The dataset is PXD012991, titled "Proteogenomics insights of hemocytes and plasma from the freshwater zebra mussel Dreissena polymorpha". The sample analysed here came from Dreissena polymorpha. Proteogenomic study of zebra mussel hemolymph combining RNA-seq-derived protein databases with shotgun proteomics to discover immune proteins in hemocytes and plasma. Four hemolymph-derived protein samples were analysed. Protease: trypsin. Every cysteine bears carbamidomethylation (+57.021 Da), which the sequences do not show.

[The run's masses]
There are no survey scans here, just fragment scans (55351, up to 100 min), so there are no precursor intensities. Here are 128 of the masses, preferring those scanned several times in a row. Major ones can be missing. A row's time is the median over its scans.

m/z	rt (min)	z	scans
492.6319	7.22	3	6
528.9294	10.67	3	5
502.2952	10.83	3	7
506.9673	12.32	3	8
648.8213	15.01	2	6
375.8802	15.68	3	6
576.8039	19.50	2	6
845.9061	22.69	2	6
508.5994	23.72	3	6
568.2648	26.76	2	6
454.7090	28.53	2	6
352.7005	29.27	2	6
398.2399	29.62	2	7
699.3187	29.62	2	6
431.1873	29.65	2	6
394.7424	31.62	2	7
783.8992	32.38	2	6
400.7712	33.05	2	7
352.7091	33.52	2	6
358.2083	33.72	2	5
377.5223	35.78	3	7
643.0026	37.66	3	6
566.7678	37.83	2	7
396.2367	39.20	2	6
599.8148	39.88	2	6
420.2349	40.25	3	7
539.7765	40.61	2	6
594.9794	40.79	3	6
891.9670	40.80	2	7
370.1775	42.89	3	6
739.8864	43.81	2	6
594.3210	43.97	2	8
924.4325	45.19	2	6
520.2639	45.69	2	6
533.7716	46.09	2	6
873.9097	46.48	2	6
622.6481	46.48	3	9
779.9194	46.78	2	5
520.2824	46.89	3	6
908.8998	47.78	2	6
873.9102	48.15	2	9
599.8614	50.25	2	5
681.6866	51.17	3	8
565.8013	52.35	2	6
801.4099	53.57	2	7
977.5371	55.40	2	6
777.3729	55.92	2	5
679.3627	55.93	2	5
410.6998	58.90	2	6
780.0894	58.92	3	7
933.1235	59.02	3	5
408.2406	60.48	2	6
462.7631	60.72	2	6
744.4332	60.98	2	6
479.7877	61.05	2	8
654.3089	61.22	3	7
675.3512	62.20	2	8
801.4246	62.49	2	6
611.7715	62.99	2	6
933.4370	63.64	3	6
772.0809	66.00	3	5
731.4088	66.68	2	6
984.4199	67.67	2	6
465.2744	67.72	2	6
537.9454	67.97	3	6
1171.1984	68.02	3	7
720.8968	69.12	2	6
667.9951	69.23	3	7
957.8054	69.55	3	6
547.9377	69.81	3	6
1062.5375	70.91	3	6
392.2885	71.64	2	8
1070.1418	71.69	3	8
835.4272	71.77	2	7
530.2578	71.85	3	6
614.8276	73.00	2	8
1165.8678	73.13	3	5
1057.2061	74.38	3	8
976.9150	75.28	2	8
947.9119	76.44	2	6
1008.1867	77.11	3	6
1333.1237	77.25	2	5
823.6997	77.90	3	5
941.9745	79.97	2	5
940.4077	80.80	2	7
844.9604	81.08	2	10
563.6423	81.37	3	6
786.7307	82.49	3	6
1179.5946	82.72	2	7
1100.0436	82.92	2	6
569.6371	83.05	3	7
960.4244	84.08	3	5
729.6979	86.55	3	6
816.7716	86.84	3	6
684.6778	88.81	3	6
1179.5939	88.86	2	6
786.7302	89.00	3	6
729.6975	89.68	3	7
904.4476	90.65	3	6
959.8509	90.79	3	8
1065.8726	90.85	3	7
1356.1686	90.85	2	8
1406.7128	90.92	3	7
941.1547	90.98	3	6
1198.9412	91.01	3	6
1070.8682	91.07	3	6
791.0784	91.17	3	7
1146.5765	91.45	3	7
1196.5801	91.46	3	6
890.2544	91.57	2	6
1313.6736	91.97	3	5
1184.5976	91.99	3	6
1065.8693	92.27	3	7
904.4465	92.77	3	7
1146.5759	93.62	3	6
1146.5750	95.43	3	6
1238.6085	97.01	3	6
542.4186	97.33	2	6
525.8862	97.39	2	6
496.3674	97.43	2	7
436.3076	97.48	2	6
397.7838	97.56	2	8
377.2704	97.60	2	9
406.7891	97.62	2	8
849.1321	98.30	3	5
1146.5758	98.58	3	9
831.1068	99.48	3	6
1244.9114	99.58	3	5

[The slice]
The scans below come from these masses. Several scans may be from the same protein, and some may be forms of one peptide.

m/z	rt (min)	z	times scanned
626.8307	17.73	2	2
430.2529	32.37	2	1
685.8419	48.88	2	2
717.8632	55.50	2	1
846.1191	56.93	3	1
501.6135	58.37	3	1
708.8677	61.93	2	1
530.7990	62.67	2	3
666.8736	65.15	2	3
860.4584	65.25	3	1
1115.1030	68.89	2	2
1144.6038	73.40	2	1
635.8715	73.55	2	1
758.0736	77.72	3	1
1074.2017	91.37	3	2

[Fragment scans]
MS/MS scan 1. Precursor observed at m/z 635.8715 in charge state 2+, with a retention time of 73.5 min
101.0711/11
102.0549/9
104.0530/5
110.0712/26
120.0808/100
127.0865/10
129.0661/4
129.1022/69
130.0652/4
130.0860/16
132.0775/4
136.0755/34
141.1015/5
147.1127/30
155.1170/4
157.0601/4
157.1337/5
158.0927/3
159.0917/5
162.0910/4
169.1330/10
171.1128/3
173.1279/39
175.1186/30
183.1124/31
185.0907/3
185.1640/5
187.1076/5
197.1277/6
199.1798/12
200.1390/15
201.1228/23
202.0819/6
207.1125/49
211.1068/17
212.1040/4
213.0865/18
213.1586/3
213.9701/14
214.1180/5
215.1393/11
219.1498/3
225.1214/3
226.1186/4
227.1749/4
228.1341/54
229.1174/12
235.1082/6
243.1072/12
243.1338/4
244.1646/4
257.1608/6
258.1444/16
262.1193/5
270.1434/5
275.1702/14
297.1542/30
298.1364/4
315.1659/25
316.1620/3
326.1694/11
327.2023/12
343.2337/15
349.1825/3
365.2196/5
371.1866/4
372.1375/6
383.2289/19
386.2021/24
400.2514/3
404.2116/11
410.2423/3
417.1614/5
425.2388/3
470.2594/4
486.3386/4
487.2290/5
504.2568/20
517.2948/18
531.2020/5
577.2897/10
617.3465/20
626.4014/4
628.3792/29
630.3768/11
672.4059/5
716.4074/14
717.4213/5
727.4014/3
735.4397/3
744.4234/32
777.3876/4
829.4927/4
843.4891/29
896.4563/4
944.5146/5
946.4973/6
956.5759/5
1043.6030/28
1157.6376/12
Annotation: y1 = 147.11 | y2 = 275.17 | y3 = 404.21 | y4 = 517.29 | y5 = 630.38 | y6 = 744.42 | y7 = 843.49 | y8 = 956.58 | y9 = 1043.60 | y10 = 1157.64 | b2 = 228.13 | b3 = 315.17 | y1-H2O = 129.10 | y1-NH3 = 130.09 | y2-H2O = 257.16 | y2-NH3 = 258.14 | y3-H2O = 386.20 | y6-NH3 = 727.40 | b2-NH3 = 211.11 | b3-H2O = 297.15 | b3-NH3 = 298.14 | b4-H2O = 410.24 | a2 = 200.14 | internal-LVN = 327.20 | internal-NLLE = 470.26 | Imm-Q = 101.07 | Imm-E = 102.05
Interpretation: INSLVNLLEQK
Match confidence: 99%
Other contenders: nothing close
From: C1q domain-containing protein (DPMN_104995, A0A9D4K0J0)

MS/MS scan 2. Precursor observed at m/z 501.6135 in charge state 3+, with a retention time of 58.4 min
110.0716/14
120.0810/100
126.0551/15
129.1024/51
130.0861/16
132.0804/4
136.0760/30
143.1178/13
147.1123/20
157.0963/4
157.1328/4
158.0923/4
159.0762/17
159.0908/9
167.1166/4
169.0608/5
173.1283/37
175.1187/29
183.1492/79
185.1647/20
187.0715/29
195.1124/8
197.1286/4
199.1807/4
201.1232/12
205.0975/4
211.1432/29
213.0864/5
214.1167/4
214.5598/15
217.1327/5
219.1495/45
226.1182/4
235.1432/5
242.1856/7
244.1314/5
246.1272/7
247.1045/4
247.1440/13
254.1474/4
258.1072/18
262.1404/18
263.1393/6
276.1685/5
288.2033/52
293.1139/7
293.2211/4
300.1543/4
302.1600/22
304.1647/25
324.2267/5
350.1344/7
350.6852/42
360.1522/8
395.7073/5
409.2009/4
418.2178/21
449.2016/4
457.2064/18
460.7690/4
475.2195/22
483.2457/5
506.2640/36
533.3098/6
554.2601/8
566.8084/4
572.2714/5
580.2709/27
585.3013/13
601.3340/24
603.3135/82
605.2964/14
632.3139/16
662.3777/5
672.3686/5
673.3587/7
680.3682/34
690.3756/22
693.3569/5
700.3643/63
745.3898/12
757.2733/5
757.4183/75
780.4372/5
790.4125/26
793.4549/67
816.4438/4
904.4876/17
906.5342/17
Annotation: y1 = 147.11 | y2 = 262.14 | y3 = 409.20 | y4 = 506.26 | y5 = 603.31 | y5++ = 302.16 | y6 = 700.36 | y6++ = 350.69 | b2 = 242.19 | b6 = 690.38 | y1-H2O = 129.10 | y1-NH3 = 130.09 | y2-H2O = 244.13 | y5-H2O = 585.30 | b3-NH3 = 324.23 | b6-H2O = 672.37 | b6-NH3 = 673.36 | internal-EGI = 300.15 | internal-YEG = 350.13 | internal-PFD = 360.15 | internal-VYEG = 449.20 | internal-PPFD = 457.21 | internal-PPPFD = 554.26 | Imm-F = 120.08 | Imm-Y = 136.08
Interpretation: LKVYEGIPPPFDK
Match confidence: 99%
Other contenders: nothing close
From: Large ribosomal subunit protein uL13 (DPMN_051088, A0A9D4CH97)
Looks chimeric with: VFGVTPDLR/2 at m/z 502.28, with y1 = 175.12 | b2 = 247.14 | y2 = 288.20 | b3 = 304.16 | b6 = 601.33 | y7 = 757.42 | y8 = 904.49

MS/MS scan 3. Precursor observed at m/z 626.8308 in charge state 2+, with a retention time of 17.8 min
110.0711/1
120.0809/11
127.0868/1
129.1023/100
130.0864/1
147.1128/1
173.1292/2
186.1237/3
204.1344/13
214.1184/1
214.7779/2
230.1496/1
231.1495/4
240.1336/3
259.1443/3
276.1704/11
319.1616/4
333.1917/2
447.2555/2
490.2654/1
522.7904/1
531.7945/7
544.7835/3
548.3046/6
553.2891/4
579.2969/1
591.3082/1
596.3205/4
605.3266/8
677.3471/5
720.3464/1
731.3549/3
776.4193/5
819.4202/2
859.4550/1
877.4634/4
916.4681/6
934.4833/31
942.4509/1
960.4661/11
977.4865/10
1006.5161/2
Annotation: no ion series assigned
Interpretation: no peptide assigned

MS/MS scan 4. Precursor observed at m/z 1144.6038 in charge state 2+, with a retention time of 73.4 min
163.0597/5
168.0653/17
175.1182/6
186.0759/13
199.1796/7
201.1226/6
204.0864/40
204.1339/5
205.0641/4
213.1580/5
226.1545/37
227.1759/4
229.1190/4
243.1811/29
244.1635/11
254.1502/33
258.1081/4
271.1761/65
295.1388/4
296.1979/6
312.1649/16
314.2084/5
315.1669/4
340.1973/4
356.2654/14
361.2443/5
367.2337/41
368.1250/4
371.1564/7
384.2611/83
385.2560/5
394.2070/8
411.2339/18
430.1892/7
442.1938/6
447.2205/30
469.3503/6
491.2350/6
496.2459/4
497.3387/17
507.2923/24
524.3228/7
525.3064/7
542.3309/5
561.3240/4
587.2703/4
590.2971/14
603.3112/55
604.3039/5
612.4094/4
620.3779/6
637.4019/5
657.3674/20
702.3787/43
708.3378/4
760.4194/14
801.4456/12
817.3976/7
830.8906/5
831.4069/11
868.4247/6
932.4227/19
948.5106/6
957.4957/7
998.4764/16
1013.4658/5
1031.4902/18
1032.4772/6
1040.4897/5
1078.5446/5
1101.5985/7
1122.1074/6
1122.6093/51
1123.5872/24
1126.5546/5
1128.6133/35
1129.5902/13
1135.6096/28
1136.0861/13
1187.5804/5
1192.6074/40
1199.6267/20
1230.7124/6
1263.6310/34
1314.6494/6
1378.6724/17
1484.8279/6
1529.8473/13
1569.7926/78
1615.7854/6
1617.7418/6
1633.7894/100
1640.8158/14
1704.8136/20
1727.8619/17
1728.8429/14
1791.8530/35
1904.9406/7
Annotation: y2 = 204.13 | y4 = 447.22 | y6 = 603.31 | y7 = 702.38 | y8 = 801.45 | y9 = 948.51 | y11 = 1192.61 | y12 = 1263.63 | y13 = 1378.67 | y16 = 1633.79 | y16++ = 817.40 | y17 = 1704.81 | y18 = 1791.85 | y19 = 1904.94 | b2 = 271.18 | b3 = 384.26 | b4 = 497.34 | y3-H2O = 315.17 | y4-NH3 = 430.19 | y16-H2O = 1615.79 | y17-CH4SO = 1640.82 | y18-CH4SO = 1727.86 | b2-NH3 = 254.15 | b3-NH3 = 367.23 | b6-H2O = 637.40 | b15-NH3 = 1569.79 | a2 = 243.18 | a3 = 356.27 | a4 = 469.35 | precursor-H2O++ = 1135.61 | precursor-NH3++ = 1136.09 | internal-II-CO = 199.18 | internal-IS = 201.12 | internal-VI = 213.16 | internal-II = 227.18 | internal-ADA = 258.11 | internal-IIS-H2O = 296.20 | internal-IIS = 314.21 | internal-PSAD = 371.16 | internal-PSADA = 442.19 | internal-PM[+15.9949]FV = 491.24 | internal-PM[+15.9949]FVV = 590.30
Interpretation: K[+43.0058]VIISAPSADAPM[+15.9949]FVVGVNEGK
Match confidence: 90%
Other contenders: nothing close
From: Glyceraldehyde-3-phosphate dehydrogenase (DPMN_123012, A0A9D4GTI0)

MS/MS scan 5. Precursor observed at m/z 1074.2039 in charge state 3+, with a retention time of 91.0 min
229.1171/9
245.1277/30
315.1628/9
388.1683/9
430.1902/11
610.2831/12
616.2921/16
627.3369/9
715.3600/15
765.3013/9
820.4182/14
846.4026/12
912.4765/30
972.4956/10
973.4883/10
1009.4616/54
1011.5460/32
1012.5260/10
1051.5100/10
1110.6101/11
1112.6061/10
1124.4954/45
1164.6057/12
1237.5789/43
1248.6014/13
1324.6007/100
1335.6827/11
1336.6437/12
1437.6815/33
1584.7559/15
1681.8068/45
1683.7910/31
Annotation: y4 = 616.29 | y5 = 715.36 | y6 = 846.40 | y7 = 1009.46 | y8 = 1124.50 | y9 = 1237.58 | y10 = 1324.60 | y11 = 1437.68 | y12 = 1584.76 | y13 = 1681.81 | b9 = 912.48 | b10 = 1011.55 | b11 = 1110.61 | y9-H2O++ = 610.28 | internal-EV = 229.12 | internal-PF = 245.13 | internal-SIND = 430.19
Interpretation: AALEKGEVNVVSINDPFISLDYMVYMFR
Match confidence: 90%
Other contenders: nothing close
From: Glyceraldehyde-3-phosphate dehydrogenase (DPMN_123012, A0A9D4GTI0)

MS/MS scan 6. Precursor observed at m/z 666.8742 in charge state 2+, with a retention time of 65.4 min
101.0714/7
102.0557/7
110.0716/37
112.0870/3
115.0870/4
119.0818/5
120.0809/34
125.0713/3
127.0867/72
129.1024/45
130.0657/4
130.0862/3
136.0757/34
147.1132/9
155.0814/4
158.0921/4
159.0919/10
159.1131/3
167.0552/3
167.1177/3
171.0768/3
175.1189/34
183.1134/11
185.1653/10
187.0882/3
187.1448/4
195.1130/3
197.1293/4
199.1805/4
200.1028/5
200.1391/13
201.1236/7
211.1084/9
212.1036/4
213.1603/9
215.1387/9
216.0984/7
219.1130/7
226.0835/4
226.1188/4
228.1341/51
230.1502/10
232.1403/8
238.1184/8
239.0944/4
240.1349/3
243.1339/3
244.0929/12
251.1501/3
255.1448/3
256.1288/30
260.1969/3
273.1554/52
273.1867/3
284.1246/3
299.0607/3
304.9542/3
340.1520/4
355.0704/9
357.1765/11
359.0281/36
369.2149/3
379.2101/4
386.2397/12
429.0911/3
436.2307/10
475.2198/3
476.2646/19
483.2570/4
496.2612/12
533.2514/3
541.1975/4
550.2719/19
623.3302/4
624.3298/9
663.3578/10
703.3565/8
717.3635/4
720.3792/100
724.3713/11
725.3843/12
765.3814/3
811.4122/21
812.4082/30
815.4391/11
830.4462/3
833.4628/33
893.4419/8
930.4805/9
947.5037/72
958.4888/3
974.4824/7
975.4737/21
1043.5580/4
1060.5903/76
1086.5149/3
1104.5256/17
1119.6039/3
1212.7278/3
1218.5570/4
Annotation: y1 = 175.12 | y2 = 232.14 | y3 = 379.21 | y4 = 436.23 | y5 = 550.27 | y6 = 663.36 | y7 = 720.38 | y8 = 833.46 | y9 = 947.50 | y10 = 1060.59 | b2 = 273.16 | b3 = 386.24 | y1-NH3 = 158.09 | y5-NH3 = 533.25 | y7-NH3 = 703.36 | y9-NH3 = 930.48 | y10-NH3 = 1043.56 | b2-H2O = 255.14 | b2-NH3 = 256.13 | b3-NH3 = 369.21 | b4-NH3 = 483.26 | internal-IN-CO = 200.14 | internal-IN = 228.13 | Imm-R-NH3 = 112.09 | Imm-F = 120.08
Interpretation: TK[+43.0058]INIGINGFGR
Match confidence: 85%
Other contenders: nothing close
From: Glyceraldehyde-3-phosphate dehydrogenase (DPMN_123012, A0A9D4GTI0)

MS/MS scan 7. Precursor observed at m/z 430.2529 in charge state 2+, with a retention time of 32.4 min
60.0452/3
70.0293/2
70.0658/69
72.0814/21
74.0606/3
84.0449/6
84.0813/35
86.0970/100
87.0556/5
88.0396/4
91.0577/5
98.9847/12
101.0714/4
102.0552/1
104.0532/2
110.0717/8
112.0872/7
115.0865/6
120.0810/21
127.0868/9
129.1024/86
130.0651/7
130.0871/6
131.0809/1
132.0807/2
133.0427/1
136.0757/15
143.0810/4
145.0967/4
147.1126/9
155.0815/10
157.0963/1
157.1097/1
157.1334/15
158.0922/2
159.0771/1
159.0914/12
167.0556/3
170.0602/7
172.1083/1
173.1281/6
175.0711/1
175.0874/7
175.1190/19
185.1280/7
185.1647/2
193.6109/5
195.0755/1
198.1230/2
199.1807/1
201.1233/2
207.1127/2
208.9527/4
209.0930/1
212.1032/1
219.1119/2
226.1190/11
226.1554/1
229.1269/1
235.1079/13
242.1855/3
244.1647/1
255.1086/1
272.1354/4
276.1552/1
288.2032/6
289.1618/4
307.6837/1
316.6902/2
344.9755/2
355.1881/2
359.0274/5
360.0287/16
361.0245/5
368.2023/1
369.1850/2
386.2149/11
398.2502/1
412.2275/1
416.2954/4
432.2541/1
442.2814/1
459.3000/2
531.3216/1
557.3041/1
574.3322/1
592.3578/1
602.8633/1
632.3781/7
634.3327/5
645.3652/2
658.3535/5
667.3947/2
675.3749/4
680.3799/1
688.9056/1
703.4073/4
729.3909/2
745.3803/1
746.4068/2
Annotation: y1 = 175.12 | y2 = 288.20 | y3 = 459.30 | y4 = 574.33 | y5 = 675.37 | y6 = 746.41 | b2 = 185.13 | y1-H2O = 157.11 | y1-NH3 = 158.09 | y3-NH3 = 442.28 | y4-NH3 = 557.30 | y5-NH3 = 658.35 | y6-NH3 = 729.39 | a2 = 157.13 | Imm-T = 74.06 | Imm-L/I = 86.10 | Imm-D = 88.04 | Imm-R-NH3 = 112.09
Interpretation: LATDK[+43.0058]LR
Match confidence: 70%
Other contenders: nothing close
From: Large ribosomal subunit protein uL13 (DPMN_051088, A0A9D4CH97), if the peptide is right

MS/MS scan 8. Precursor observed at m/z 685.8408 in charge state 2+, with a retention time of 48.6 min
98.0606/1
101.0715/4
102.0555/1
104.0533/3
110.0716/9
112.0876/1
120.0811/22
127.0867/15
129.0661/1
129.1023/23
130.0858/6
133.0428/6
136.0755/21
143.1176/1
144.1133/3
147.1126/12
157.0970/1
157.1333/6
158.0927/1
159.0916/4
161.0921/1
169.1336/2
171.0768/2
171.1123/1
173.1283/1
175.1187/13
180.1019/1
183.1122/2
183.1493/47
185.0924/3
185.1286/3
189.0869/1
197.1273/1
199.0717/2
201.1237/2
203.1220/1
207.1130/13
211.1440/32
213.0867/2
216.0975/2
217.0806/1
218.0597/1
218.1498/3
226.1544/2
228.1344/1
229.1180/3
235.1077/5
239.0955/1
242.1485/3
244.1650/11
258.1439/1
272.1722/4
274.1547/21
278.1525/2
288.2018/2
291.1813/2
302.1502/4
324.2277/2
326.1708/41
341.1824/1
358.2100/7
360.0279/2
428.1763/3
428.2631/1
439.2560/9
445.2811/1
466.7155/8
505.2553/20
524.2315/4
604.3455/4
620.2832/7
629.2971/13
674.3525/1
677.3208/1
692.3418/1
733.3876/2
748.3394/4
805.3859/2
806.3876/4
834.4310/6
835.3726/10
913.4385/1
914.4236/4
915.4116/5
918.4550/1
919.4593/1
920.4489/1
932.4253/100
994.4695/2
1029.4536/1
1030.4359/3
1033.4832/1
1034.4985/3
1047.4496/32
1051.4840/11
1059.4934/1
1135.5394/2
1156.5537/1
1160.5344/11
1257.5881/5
Annotation: no ion series assigned
Interpretation: unknown

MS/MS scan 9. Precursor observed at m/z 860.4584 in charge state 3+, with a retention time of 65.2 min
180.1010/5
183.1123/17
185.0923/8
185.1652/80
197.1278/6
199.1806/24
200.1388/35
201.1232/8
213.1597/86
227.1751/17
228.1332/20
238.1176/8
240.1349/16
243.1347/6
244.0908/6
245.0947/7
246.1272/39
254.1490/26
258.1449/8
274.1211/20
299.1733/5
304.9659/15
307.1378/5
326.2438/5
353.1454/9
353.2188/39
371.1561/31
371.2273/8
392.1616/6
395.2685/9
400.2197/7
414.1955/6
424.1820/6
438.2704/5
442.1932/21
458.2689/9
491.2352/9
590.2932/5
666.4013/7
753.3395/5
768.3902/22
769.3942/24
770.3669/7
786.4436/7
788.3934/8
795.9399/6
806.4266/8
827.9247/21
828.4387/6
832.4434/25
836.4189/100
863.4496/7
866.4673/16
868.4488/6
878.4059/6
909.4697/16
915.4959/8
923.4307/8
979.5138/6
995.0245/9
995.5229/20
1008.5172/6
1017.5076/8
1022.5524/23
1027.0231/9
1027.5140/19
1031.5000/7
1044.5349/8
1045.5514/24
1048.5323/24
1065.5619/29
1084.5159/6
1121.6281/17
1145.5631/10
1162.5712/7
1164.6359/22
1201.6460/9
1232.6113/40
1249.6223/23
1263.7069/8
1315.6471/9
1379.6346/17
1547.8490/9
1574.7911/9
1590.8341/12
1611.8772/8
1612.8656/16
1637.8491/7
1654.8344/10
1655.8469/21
Annotation: y3 = 438.27 | y5 = 666.40 | y7 = 909.47 | y9 = 1065.56 | y10 = 1164.64 | y11 = 1263.71 | y14 = 1654.83 | y14++ = 827.92 | y15++ = 863.45 | y19++ = 1048.53 | b2 = 213.16 | b3 = 326.24 | b11 = 1022.55 | y14-NH3 = 1637.85 | y14-CH4SO++ = 795.94 | b4-H2O = 395.27 | a2 = 185.17 | internal-PSAD = 371.16 | internal-PM[+15.9949]F = 392.16 | internal-PSADA = 442.19 | internal-PM[+15.9949]FV = 491.24
Interpretation: VIISAPSADAPM[+15.9949]FVVGVNEGK[+43.0058]YKK
Match confidence: 80%
Other contenders: VIISAPSADAPM[+15.9949]FVVGVNEGKYK[+43.0058]K (prob. 10%)
From: Glyceraldehyde-3-phosphate dehydrogenase (DPMN_123012, A0A9D4GTI0)

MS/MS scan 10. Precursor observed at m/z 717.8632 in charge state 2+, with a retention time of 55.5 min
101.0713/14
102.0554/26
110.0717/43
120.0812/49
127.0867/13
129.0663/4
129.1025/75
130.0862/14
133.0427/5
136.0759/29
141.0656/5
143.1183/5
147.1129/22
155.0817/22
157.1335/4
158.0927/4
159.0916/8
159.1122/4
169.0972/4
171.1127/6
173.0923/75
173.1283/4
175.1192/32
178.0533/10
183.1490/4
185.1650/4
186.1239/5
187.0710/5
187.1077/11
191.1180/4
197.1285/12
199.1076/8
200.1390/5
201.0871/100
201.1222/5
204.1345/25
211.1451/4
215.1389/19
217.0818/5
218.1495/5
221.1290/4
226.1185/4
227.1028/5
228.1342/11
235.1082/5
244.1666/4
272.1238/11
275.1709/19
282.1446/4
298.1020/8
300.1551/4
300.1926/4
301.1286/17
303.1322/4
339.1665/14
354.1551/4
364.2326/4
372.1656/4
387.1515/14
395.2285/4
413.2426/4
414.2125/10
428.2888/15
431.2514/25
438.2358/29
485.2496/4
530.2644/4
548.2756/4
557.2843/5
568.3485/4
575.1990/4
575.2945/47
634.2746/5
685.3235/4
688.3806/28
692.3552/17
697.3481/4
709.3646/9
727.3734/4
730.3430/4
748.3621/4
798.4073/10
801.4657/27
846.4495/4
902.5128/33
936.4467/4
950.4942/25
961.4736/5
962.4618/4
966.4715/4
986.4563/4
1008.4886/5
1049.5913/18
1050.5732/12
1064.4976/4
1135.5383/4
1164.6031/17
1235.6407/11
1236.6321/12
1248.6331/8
Annotation: no ion series assigned
Interpretation: unassigned
A peptide near this m/z would explain some peaks: AEADFTLIHYAGK/2 at m/z 718.37, with y1 = 147.11 | b2 = 201.09 | y2 = 204.13 | b3 = 272.12 | y3 = 275.17 | b4 = 387.15 | y4 = 438.24 | y5 = 575.29 | y6 = 688.38 | y7 = 801.47 | y8 = 902.51 | y10 = 1164.60 | y11 = 1235.64

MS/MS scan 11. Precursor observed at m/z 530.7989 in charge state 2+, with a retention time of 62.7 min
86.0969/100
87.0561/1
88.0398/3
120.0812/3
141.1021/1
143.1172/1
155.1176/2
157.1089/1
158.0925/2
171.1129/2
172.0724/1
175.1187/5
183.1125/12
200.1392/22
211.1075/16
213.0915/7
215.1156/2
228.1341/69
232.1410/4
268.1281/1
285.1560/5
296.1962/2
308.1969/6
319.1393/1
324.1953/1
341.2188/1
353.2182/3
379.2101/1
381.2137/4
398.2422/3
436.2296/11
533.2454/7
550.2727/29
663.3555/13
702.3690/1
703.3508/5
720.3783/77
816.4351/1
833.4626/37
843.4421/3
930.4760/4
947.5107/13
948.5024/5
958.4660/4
Compared with scan 6, the neutral mass is about 272.15 Da lighter. The peaks in common include that scan's y2, y3, y4, y5, y6, y7, y8 and y9.
Annotation: y1 = 175.12 | y2 = 232.14 | y3 = 379.21 | y4 = 436.23 | y5 = 550.27 | y6 = 663.36 | y7 = 720.38 | y8 = 833.46 | y9 = 947.51 | b2 = 228.13 | b3 = 341.22 | b4 = 398.24 | y1-H2O = 157.11 | y1-NH3 = 158.09 | y2-NH3 = 215.12 | y5-NH3 = 533.25 | y7-NH3 = 703.35 | y8-NH3 = 816.44 | y9-NH3 = 930.48 | b2-NH3 = 211.11 | b3-NH3 = 324.20 | b4-NH3 = 381.21 | a2 = 200.14 | internal-IG-CO = 143.12 | internal-IG = 171.11 | internal-NG = 172.07 | internal-NIG = 285.16 | internal-NGF = 319.14 | Imm-L/I = 86.10 | Imm-N = 87.06 | Imm-F = 120.08
Interpretation: INIGINGFGR
Match confidence: 99%
Other contenders: nothing close
From: Glyceraldehyde-3-phosphate dehydrogenase (DPMN_123012, A0A9D4GTI0)

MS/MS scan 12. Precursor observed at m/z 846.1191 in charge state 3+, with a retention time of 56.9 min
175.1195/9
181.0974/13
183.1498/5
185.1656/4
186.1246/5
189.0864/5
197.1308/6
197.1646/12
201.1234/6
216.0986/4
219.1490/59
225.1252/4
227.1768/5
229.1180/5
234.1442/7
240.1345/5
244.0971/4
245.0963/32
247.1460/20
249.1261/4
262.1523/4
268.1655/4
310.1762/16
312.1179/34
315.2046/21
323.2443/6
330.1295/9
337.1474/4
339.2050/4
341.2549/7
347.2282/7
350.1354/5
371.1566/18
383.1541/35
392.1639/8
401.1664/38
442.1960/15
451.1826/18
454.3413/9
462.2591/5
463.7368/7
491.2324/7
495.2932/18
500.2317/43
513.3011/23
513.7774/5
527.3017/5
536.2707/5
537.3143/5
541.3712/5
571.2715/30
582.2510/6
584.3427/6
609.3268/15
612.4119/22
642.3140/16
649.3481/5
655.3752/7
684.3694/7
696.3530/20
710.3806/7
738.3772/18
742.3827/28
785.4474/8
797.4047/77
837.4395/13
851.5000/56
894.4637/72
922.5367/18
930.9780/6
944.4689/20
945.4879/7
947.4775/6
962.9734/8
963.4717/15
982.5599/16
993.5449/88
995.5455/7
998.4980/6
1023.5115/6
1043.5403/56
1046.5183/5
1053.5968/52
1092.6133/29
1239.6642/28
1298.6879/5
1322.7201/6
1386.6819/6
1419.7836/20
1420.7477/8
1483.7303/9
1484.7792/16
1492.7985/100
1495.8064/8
Annotation: y2 = 310.18 | y4 = 495.29 | y6 = 738.38 | y7 = 837.44 | y8 = 894.46 | y9 = 993.54 | y10 = 1092.61 | y11 = 1239.66 | y12 = 1386.68 | y13++ = 742.38 | y18++ = 962.97 | y19++ = 998.50 | b3 = 341.25 | b4 = 454.34 | b5 = 541.37 | b6 = 612.41 | b10 = 982.56 | b11 = 1053.60 | b11++ = 527.30 | b13++ = 649.35 | y12-CH4SO = 1322.72 | y13-CH4SO++ = 710.38 | y18-CH4SO++ = 930.98 | b3-H2O = 323.24 | internal-PSAD = 371.16 | internal-PM[+15.9949]F = 392.16 | internal-PSADA = 442.20 | internal-PM[+15.9949]FV = 491.23 | y18++ isotope = 963.47
Interpretation: KVIISAPSADAPM[+15.9949]FVVGVNEGKYK
Match confidence: 99%
Other contenders: nothing close
From: Glyceraldehyde-3-phosphate dehydrogenase (DPMN_123012, A0A9D4GTI0)

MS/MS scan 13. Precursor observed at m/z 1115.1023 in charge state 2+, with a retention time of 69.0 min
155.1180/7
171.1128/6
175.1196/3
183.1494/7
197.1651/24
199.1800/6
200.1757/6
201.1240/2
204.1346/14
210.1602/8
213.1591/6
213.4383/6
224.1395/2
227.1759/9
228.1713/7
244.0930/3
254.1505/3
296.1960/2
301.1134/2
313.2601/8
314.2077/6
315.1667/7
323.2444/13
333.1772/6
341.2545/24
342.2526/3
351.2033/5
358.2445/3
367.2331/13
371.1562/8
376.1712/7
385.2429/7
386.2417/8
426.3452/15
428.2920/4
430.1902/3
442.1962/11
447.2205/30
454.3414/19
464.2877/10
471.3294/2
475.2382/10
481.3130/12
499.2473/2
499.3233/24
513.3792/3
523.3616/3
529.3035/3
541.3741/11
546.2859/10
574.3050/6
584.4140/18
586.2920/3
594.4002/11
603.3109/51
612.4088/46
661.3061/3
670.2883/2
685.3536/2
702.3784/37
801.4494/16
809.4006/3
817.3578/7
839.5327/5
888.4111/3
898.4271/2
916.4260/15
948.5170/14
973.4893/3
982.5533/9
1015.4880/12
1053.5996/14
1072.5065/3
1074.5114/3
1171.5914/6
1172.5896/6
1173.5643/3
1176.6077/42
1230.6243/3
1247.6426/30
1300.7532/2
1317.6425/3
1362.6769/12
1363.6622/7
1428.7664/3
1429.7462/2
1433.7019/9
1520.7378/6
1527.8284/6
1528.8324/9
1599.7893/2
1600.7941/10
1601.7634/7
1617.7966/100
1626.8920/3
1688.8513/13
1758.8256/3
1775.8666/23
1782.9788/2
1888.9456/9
Against scan 4, this peptide measures about 59.00 Da lighter. Shared peaks include scan 4's y2, y4, y6, y7, y8 and y9.
Annotation: y2 = 204.13 | y3 = 333.18 | y4 = 447.22 | y5 = 546.29 | y6 = 603.31 | y7 = 702.38 | y8 = 801.45 | y9 = 948.52 | y11 = 1176.61 | y12 = 1247.64 | y13 = 1362.68 | y14 = 1433.70 | y15 = 1520.74 | y16 = 1617.80 | y16++ = 809.40 | y17 = 1688.85 | y18 = 1775.87 | y19 = 1888.95 | b2 = 228.17 | b3 = 341.25 | b4 = 454.34 | b5 = 541.37 | b6 = 612.41 | b10 = 982.55 | b11 = 1053.60 | b14 = 1428.77 | b15 = 1527.83 | b16 = 1626.89 | b18 = 1782.98 | y3-H2O = 315.17 | y4-NH3 = 430.19 | y6-NH3 = 586.29 | y7-NH3 = 685.35 | y12-NH3 = 1230.62 | y16-H2O = 1599.79 | y18-NH3 = 1758.83 | b2-H2O = 210.16 | b3-H2O = 323.24 | b5-H2O = 523.36 | b6-H2O = 594.40 | a2 = 200.18 | a3 = 313.26 | a4 = 426.35 | a5 = 513.38 | a6 = 584.41 | internal-II-CO = 199.18 | internal-IS = 201.12 | internal-VI = 213.16 | internal-II = 227.18 | internal-NE = 244.09 | internal-IIS-H2O = 296.20 | internal-NEG = 301.11 | internal-IIS = 314.21 | internal-PSAD = 371.16 | internal-PMF = 376.17 | internal-IISA = 385.24 | internal-PSADA = 442.20 | internal-PMFV = 475.24 | internal-PMFVV = 574.31 | b15 isotope = 1528.83
Interpretation: KVIISAPSADAPMFVVGVNEGK
Match confidence: 99%
Other contenders: nothing close
From: Glyceraldehyde-3-phosphate dehydrogenase (DPMN_123012, A0A9D4GTI0)

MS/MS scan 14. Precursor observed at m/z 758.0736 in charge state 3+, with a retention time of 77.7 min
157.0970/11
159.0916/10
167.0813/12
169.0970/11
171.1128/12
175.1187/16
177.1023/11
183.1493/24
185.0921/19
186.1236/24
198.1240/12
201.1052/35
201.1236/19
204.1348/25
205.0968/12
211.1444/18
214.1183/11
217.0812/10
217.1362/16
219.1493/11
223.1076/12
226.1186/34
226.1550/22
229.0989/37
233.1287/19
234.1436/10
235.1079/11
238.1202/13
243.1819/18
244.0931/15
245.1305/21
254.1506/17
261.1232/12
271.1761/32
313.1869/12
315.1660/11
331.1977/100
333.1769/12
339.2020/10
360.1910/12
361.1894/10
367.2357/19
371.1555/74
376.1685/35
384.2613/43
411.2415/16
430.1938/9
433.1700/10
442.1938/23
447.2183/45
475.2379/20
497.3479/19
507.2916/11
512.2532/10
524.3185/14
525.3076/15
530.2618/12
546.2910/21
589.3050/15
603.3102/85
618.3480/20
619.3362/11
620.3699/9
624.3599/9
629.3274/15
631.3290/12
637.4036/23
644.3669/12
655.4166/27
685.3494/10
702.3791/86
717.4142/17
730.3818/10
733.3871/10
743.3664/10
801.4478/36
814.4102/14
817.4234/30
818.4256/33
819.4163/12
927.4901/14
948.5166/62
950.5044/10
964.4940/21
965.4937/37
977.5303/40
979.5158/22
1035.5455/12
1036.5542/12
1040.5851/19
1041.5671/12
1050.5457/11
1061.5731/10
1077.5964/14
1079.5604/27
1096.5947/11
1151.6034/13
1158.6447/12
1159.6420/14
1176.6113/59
Against scan 4, this peptide measures about 15.99 Da lighter. Shared peaks include that scan's b3, b4, y2, y4, y6, y7, y8 and y9. Shifted by that mass: scan 4's y11 to 1176.61.
Annotation: y2 = 204.13 | y3 = 333.18 | y4 = 447.22 | y5 = 546.29 | y6 = 603.31 | y7 = 702.38 | y8 = 801.45 | y9 = 948.52 | y10 = 1079.56 | y11 = 1176.61 | b2 = 271.18 | b3 = 384.26 | b4 = 497.35 | b6 = 655.42 | b11 = 1096.59 | y2-H2O = 186.12 | y3-H2O = 315.17 | y4-NH3 = 430.19 | y7-NH3 = 685.35 | b2-NH3 = 254.15 | b3-NH3 = 367.24 | b6-H2O = 637.40 | a2 = 243.18 | internal-PSAD = 371.16 | internal-PMF = 376.17 | internal-PSADA = 442.19 | internal-PMFV = 475.24 | internal-PMFVVG = 631.33
Interpretation: K[+43.0058]VIISAPSADAPMFVVGVNEGK
Match confidence: 85%
Other contenders: nothing close
From: Glyceraldehyde-3-phosphate dehydrogenase (DPMN_123012, A0A9D4GTI0)

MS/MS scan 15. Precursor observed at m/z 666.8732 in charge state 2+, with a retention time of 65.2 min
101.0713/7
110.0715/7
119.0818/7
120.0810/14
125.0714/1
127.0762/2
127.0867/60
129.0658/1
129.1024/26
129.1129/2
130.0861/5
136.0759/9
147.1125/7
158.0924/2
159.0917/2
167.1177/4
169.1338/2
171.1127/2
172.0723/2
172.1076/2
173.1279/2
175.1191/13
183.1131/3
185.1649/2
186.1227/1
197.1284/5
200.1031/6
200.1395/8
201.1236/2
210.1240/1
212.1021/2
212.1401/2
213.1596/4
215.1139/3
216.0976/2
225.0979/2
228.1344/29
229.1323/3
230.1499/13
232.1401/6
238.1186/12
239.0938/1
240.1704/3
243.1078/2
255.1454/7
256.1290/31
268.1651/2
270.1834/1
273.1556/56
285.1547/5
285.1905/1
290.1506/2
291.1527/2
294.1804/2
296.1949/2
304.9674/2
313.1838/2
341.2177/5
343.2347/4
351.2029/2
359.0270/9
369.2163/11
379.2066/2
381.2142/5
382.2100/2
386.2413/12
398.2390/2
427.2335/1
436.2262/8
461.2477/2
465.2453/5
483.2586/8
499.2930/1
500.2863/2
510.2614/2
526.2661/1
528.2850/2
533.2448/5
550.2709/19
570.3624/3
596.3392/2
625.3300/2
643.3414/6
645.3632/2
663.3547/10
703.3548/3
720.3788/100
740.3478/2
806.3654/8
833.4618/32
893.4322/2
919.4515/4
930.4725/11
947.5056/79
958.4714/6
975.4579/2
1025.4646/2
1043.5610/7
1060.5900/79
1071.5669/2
Same precursor as scan 6 and at about the same time. Shared peaks include scan 6's y3, y4, y5, y6, y7, y8, y9 and y10.
Annotation: y1 = 175.12 | y2 = 232.14 | y3 = 379.21 | y4 = 436.23 | y5 = 550.27 | y6 = 663.35 | y7 = 720.38 | y8 = 833.46 | y9 = 947.51 | y10 = 1060.59 | b2 = 273.16 | b3 = 386.24 | b4 = 500.29 | y1-NH3 = 158.09 | y2-NH3 = 215.11 | y5-NH3 = 533.24 | y7-NH3 = 703.35 | y9-NH3 = 930.47 | y10-NH3 = 1043.56 | b2-H2O = 255.15 | b2-NH3 = 256.13 | b3-NH3 = 369.22 | b4-NH3 = 483.26 | b5-NH3 = 596.34 | internal-IG = 171.11 | internal-NG = 172.07 | internal-IN-CO = 200.14 | internal-IN = 228.13 | internal-NIG = 285.15 | internal-K[+43.0058]I = 285.19 | internal-INI = 341.22 | internal-INIG = 398.24 | Imm-F = 120.08 | Imm-R = 129.11
Interpretation: TK[+43.0058]INIGINGFGR
Match confidence: 85%
Other contenders: nothing close
From: Glyceraldehyde-3-phosphate dehydrogenase (DPMN_123012, A0A9D4GTI0)

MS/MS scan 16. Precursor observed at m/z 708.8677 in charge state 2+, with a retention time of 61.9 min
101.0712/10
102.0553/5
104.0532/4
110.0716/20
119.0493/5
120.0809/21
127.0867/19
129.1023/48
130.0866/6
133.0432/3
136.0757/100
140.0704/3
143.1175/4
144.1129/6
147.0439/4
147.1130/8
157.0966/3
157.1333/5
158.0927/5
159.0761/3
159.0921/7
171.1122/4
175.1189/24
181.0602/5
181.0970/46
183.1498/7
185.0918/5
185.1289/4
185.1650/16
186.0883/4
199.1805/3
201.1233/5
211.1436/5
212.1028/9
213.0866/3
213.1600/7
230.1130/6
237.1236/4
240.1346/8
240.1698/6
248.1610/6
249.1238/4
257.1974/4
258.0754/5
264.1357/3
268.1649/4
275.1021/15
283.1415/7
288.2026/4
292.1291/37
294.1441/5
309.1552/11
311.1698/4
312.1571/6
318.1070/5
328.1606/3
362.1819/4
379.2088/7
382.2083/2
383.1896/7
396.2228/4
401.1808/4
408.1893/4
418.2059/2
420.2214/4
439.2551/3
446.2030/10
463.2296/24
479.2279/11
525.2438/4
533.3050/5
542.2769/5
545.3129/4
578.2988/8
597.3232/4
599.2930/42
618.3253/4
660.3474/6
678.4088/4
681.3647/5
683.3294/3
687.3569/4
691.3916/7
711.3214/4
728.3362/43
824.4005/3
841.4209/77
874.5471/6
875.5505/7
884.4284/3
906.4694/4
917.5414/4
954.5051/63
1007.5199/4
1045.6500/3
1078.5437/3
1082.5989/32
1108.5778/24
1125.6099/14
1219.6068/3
Annotation: y1 = 175.12 | y3 = 379.21 | y4 = 542.28 | y5 = 599.29 | y6 = 728.34 | y7 = 841.42 | y8 = 954.51 | y9 = 1125.61 | b2 = 292.13 | b3 = 463.23 | y1-NH3 = 158.09 | y3-NH3 = 362.18 | y4-NH3 = 525.24 | y7-NH3 = 824.40 | y9-NH3 = 1108.58 | y10-H2O++ = 618.33 | b2-NH3 = 275.10 | b3-NH3 = 446.20 | a2 = 264.14 | Imm-Q = 101.07 | Imm-E = 102.06 | Imm-F = 120.08 | Imm-Y = 136.08
Interpretation: YQK[+43.0058]IIEGYGFR
Match confidence: 90%
Other contenders: nothing close
From: Large ribosomal subunit protein uL13 (DPMN_051088, A0A9D4CH97)

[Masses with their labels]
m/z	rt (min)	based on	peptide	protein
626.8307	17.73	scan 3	unlabelled	-
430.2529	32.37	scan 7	LATDK[+43.0058]LR (uncertain)	Large ribosomal subunit protein uL13 (A0A9D4CH97), if the peptide is right
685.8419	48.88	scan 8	unlabelled	-
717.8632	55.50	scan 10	unlabelled	-
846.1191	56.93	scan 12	KVIISAPSADAPM[+15.9949]FVVGVNEGKYK	Glyceraldehyde-3-phosphate dehydrogenase (A0A9D4GTI0)
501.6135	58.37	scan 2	LKVYEGIPPPFDK	Large ribosomal subunit protein uL13 (A0A9D4CH97)
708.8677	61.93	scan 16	YQK[+43.0058]IIEGYGFR	Large ribosomal subunit protein uL13 (A0A9D4CH97)
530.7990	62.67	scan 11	INIGINGFGR	Glyceraldehyde-3-phosphate dehydrogenase (A0A9D4GTI0)
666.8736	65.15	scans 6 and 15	TK[+43.0058]INIGINGFGR	Glyceraldehyde-3-phosphate dehydrogenase (A0A9D4GTI0)
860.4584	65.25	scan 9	VIISAPSADAPM[+15.9949]FVVGVNEGK[+43.0058]YKK (site uncertain)	Glyceraldehyde-3-phosphate dehydrogenase (A0A9D4GTI0)
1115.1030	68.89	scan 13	KVIISAPSADAPMFVVGVNEGK	Glyceraldehyde-3-phosphate dehydrogenase (A0A9D4GTI0)
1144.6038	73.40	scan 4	K[+43.0058]VIISAPSADAPM[+15.9949]FVVGVNEGK	Glyceraldehyde-3-phosphate dehydrogenase (A0A9D4GTI0)
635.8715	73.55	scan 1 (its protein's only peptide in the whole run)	INSLVNLLEQK	C1q domain-containing protein (A0A9D4K0J0) (rests on one peptide)
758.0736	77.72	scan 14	K[+43.0058]VIISAPSADAPMFVVGVNEGK	Glyceraldehyde-3-phosphate dehydrogenase (A0A9D4GTI0)
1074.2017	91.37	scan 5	AALEKGEVNVVSINDPFISLDYMVYMFR	Glyceraldehyde-3-phosphate dehydrogenase (A0A9D4GTI0)

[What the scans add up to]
- Scans 2 and 16: 2 peptides of Large ribosomal subunit protein uL13 (DPMN_051088, A0A9D4CH97). These scans cover residues 103-115 and 193-203 of its 203 residues. Scan 7 may belong here too.
- Scans 4, 5, 6, 9, 11, 12, 13, 14 and 15: 6 peptides of Glyceraldehyde-3-phosphate dehydrogenase (DPMN_123012, A0A9D4GTI0). These scans cover residues 2-13, 21-48 and 118-142 of its 337 residues.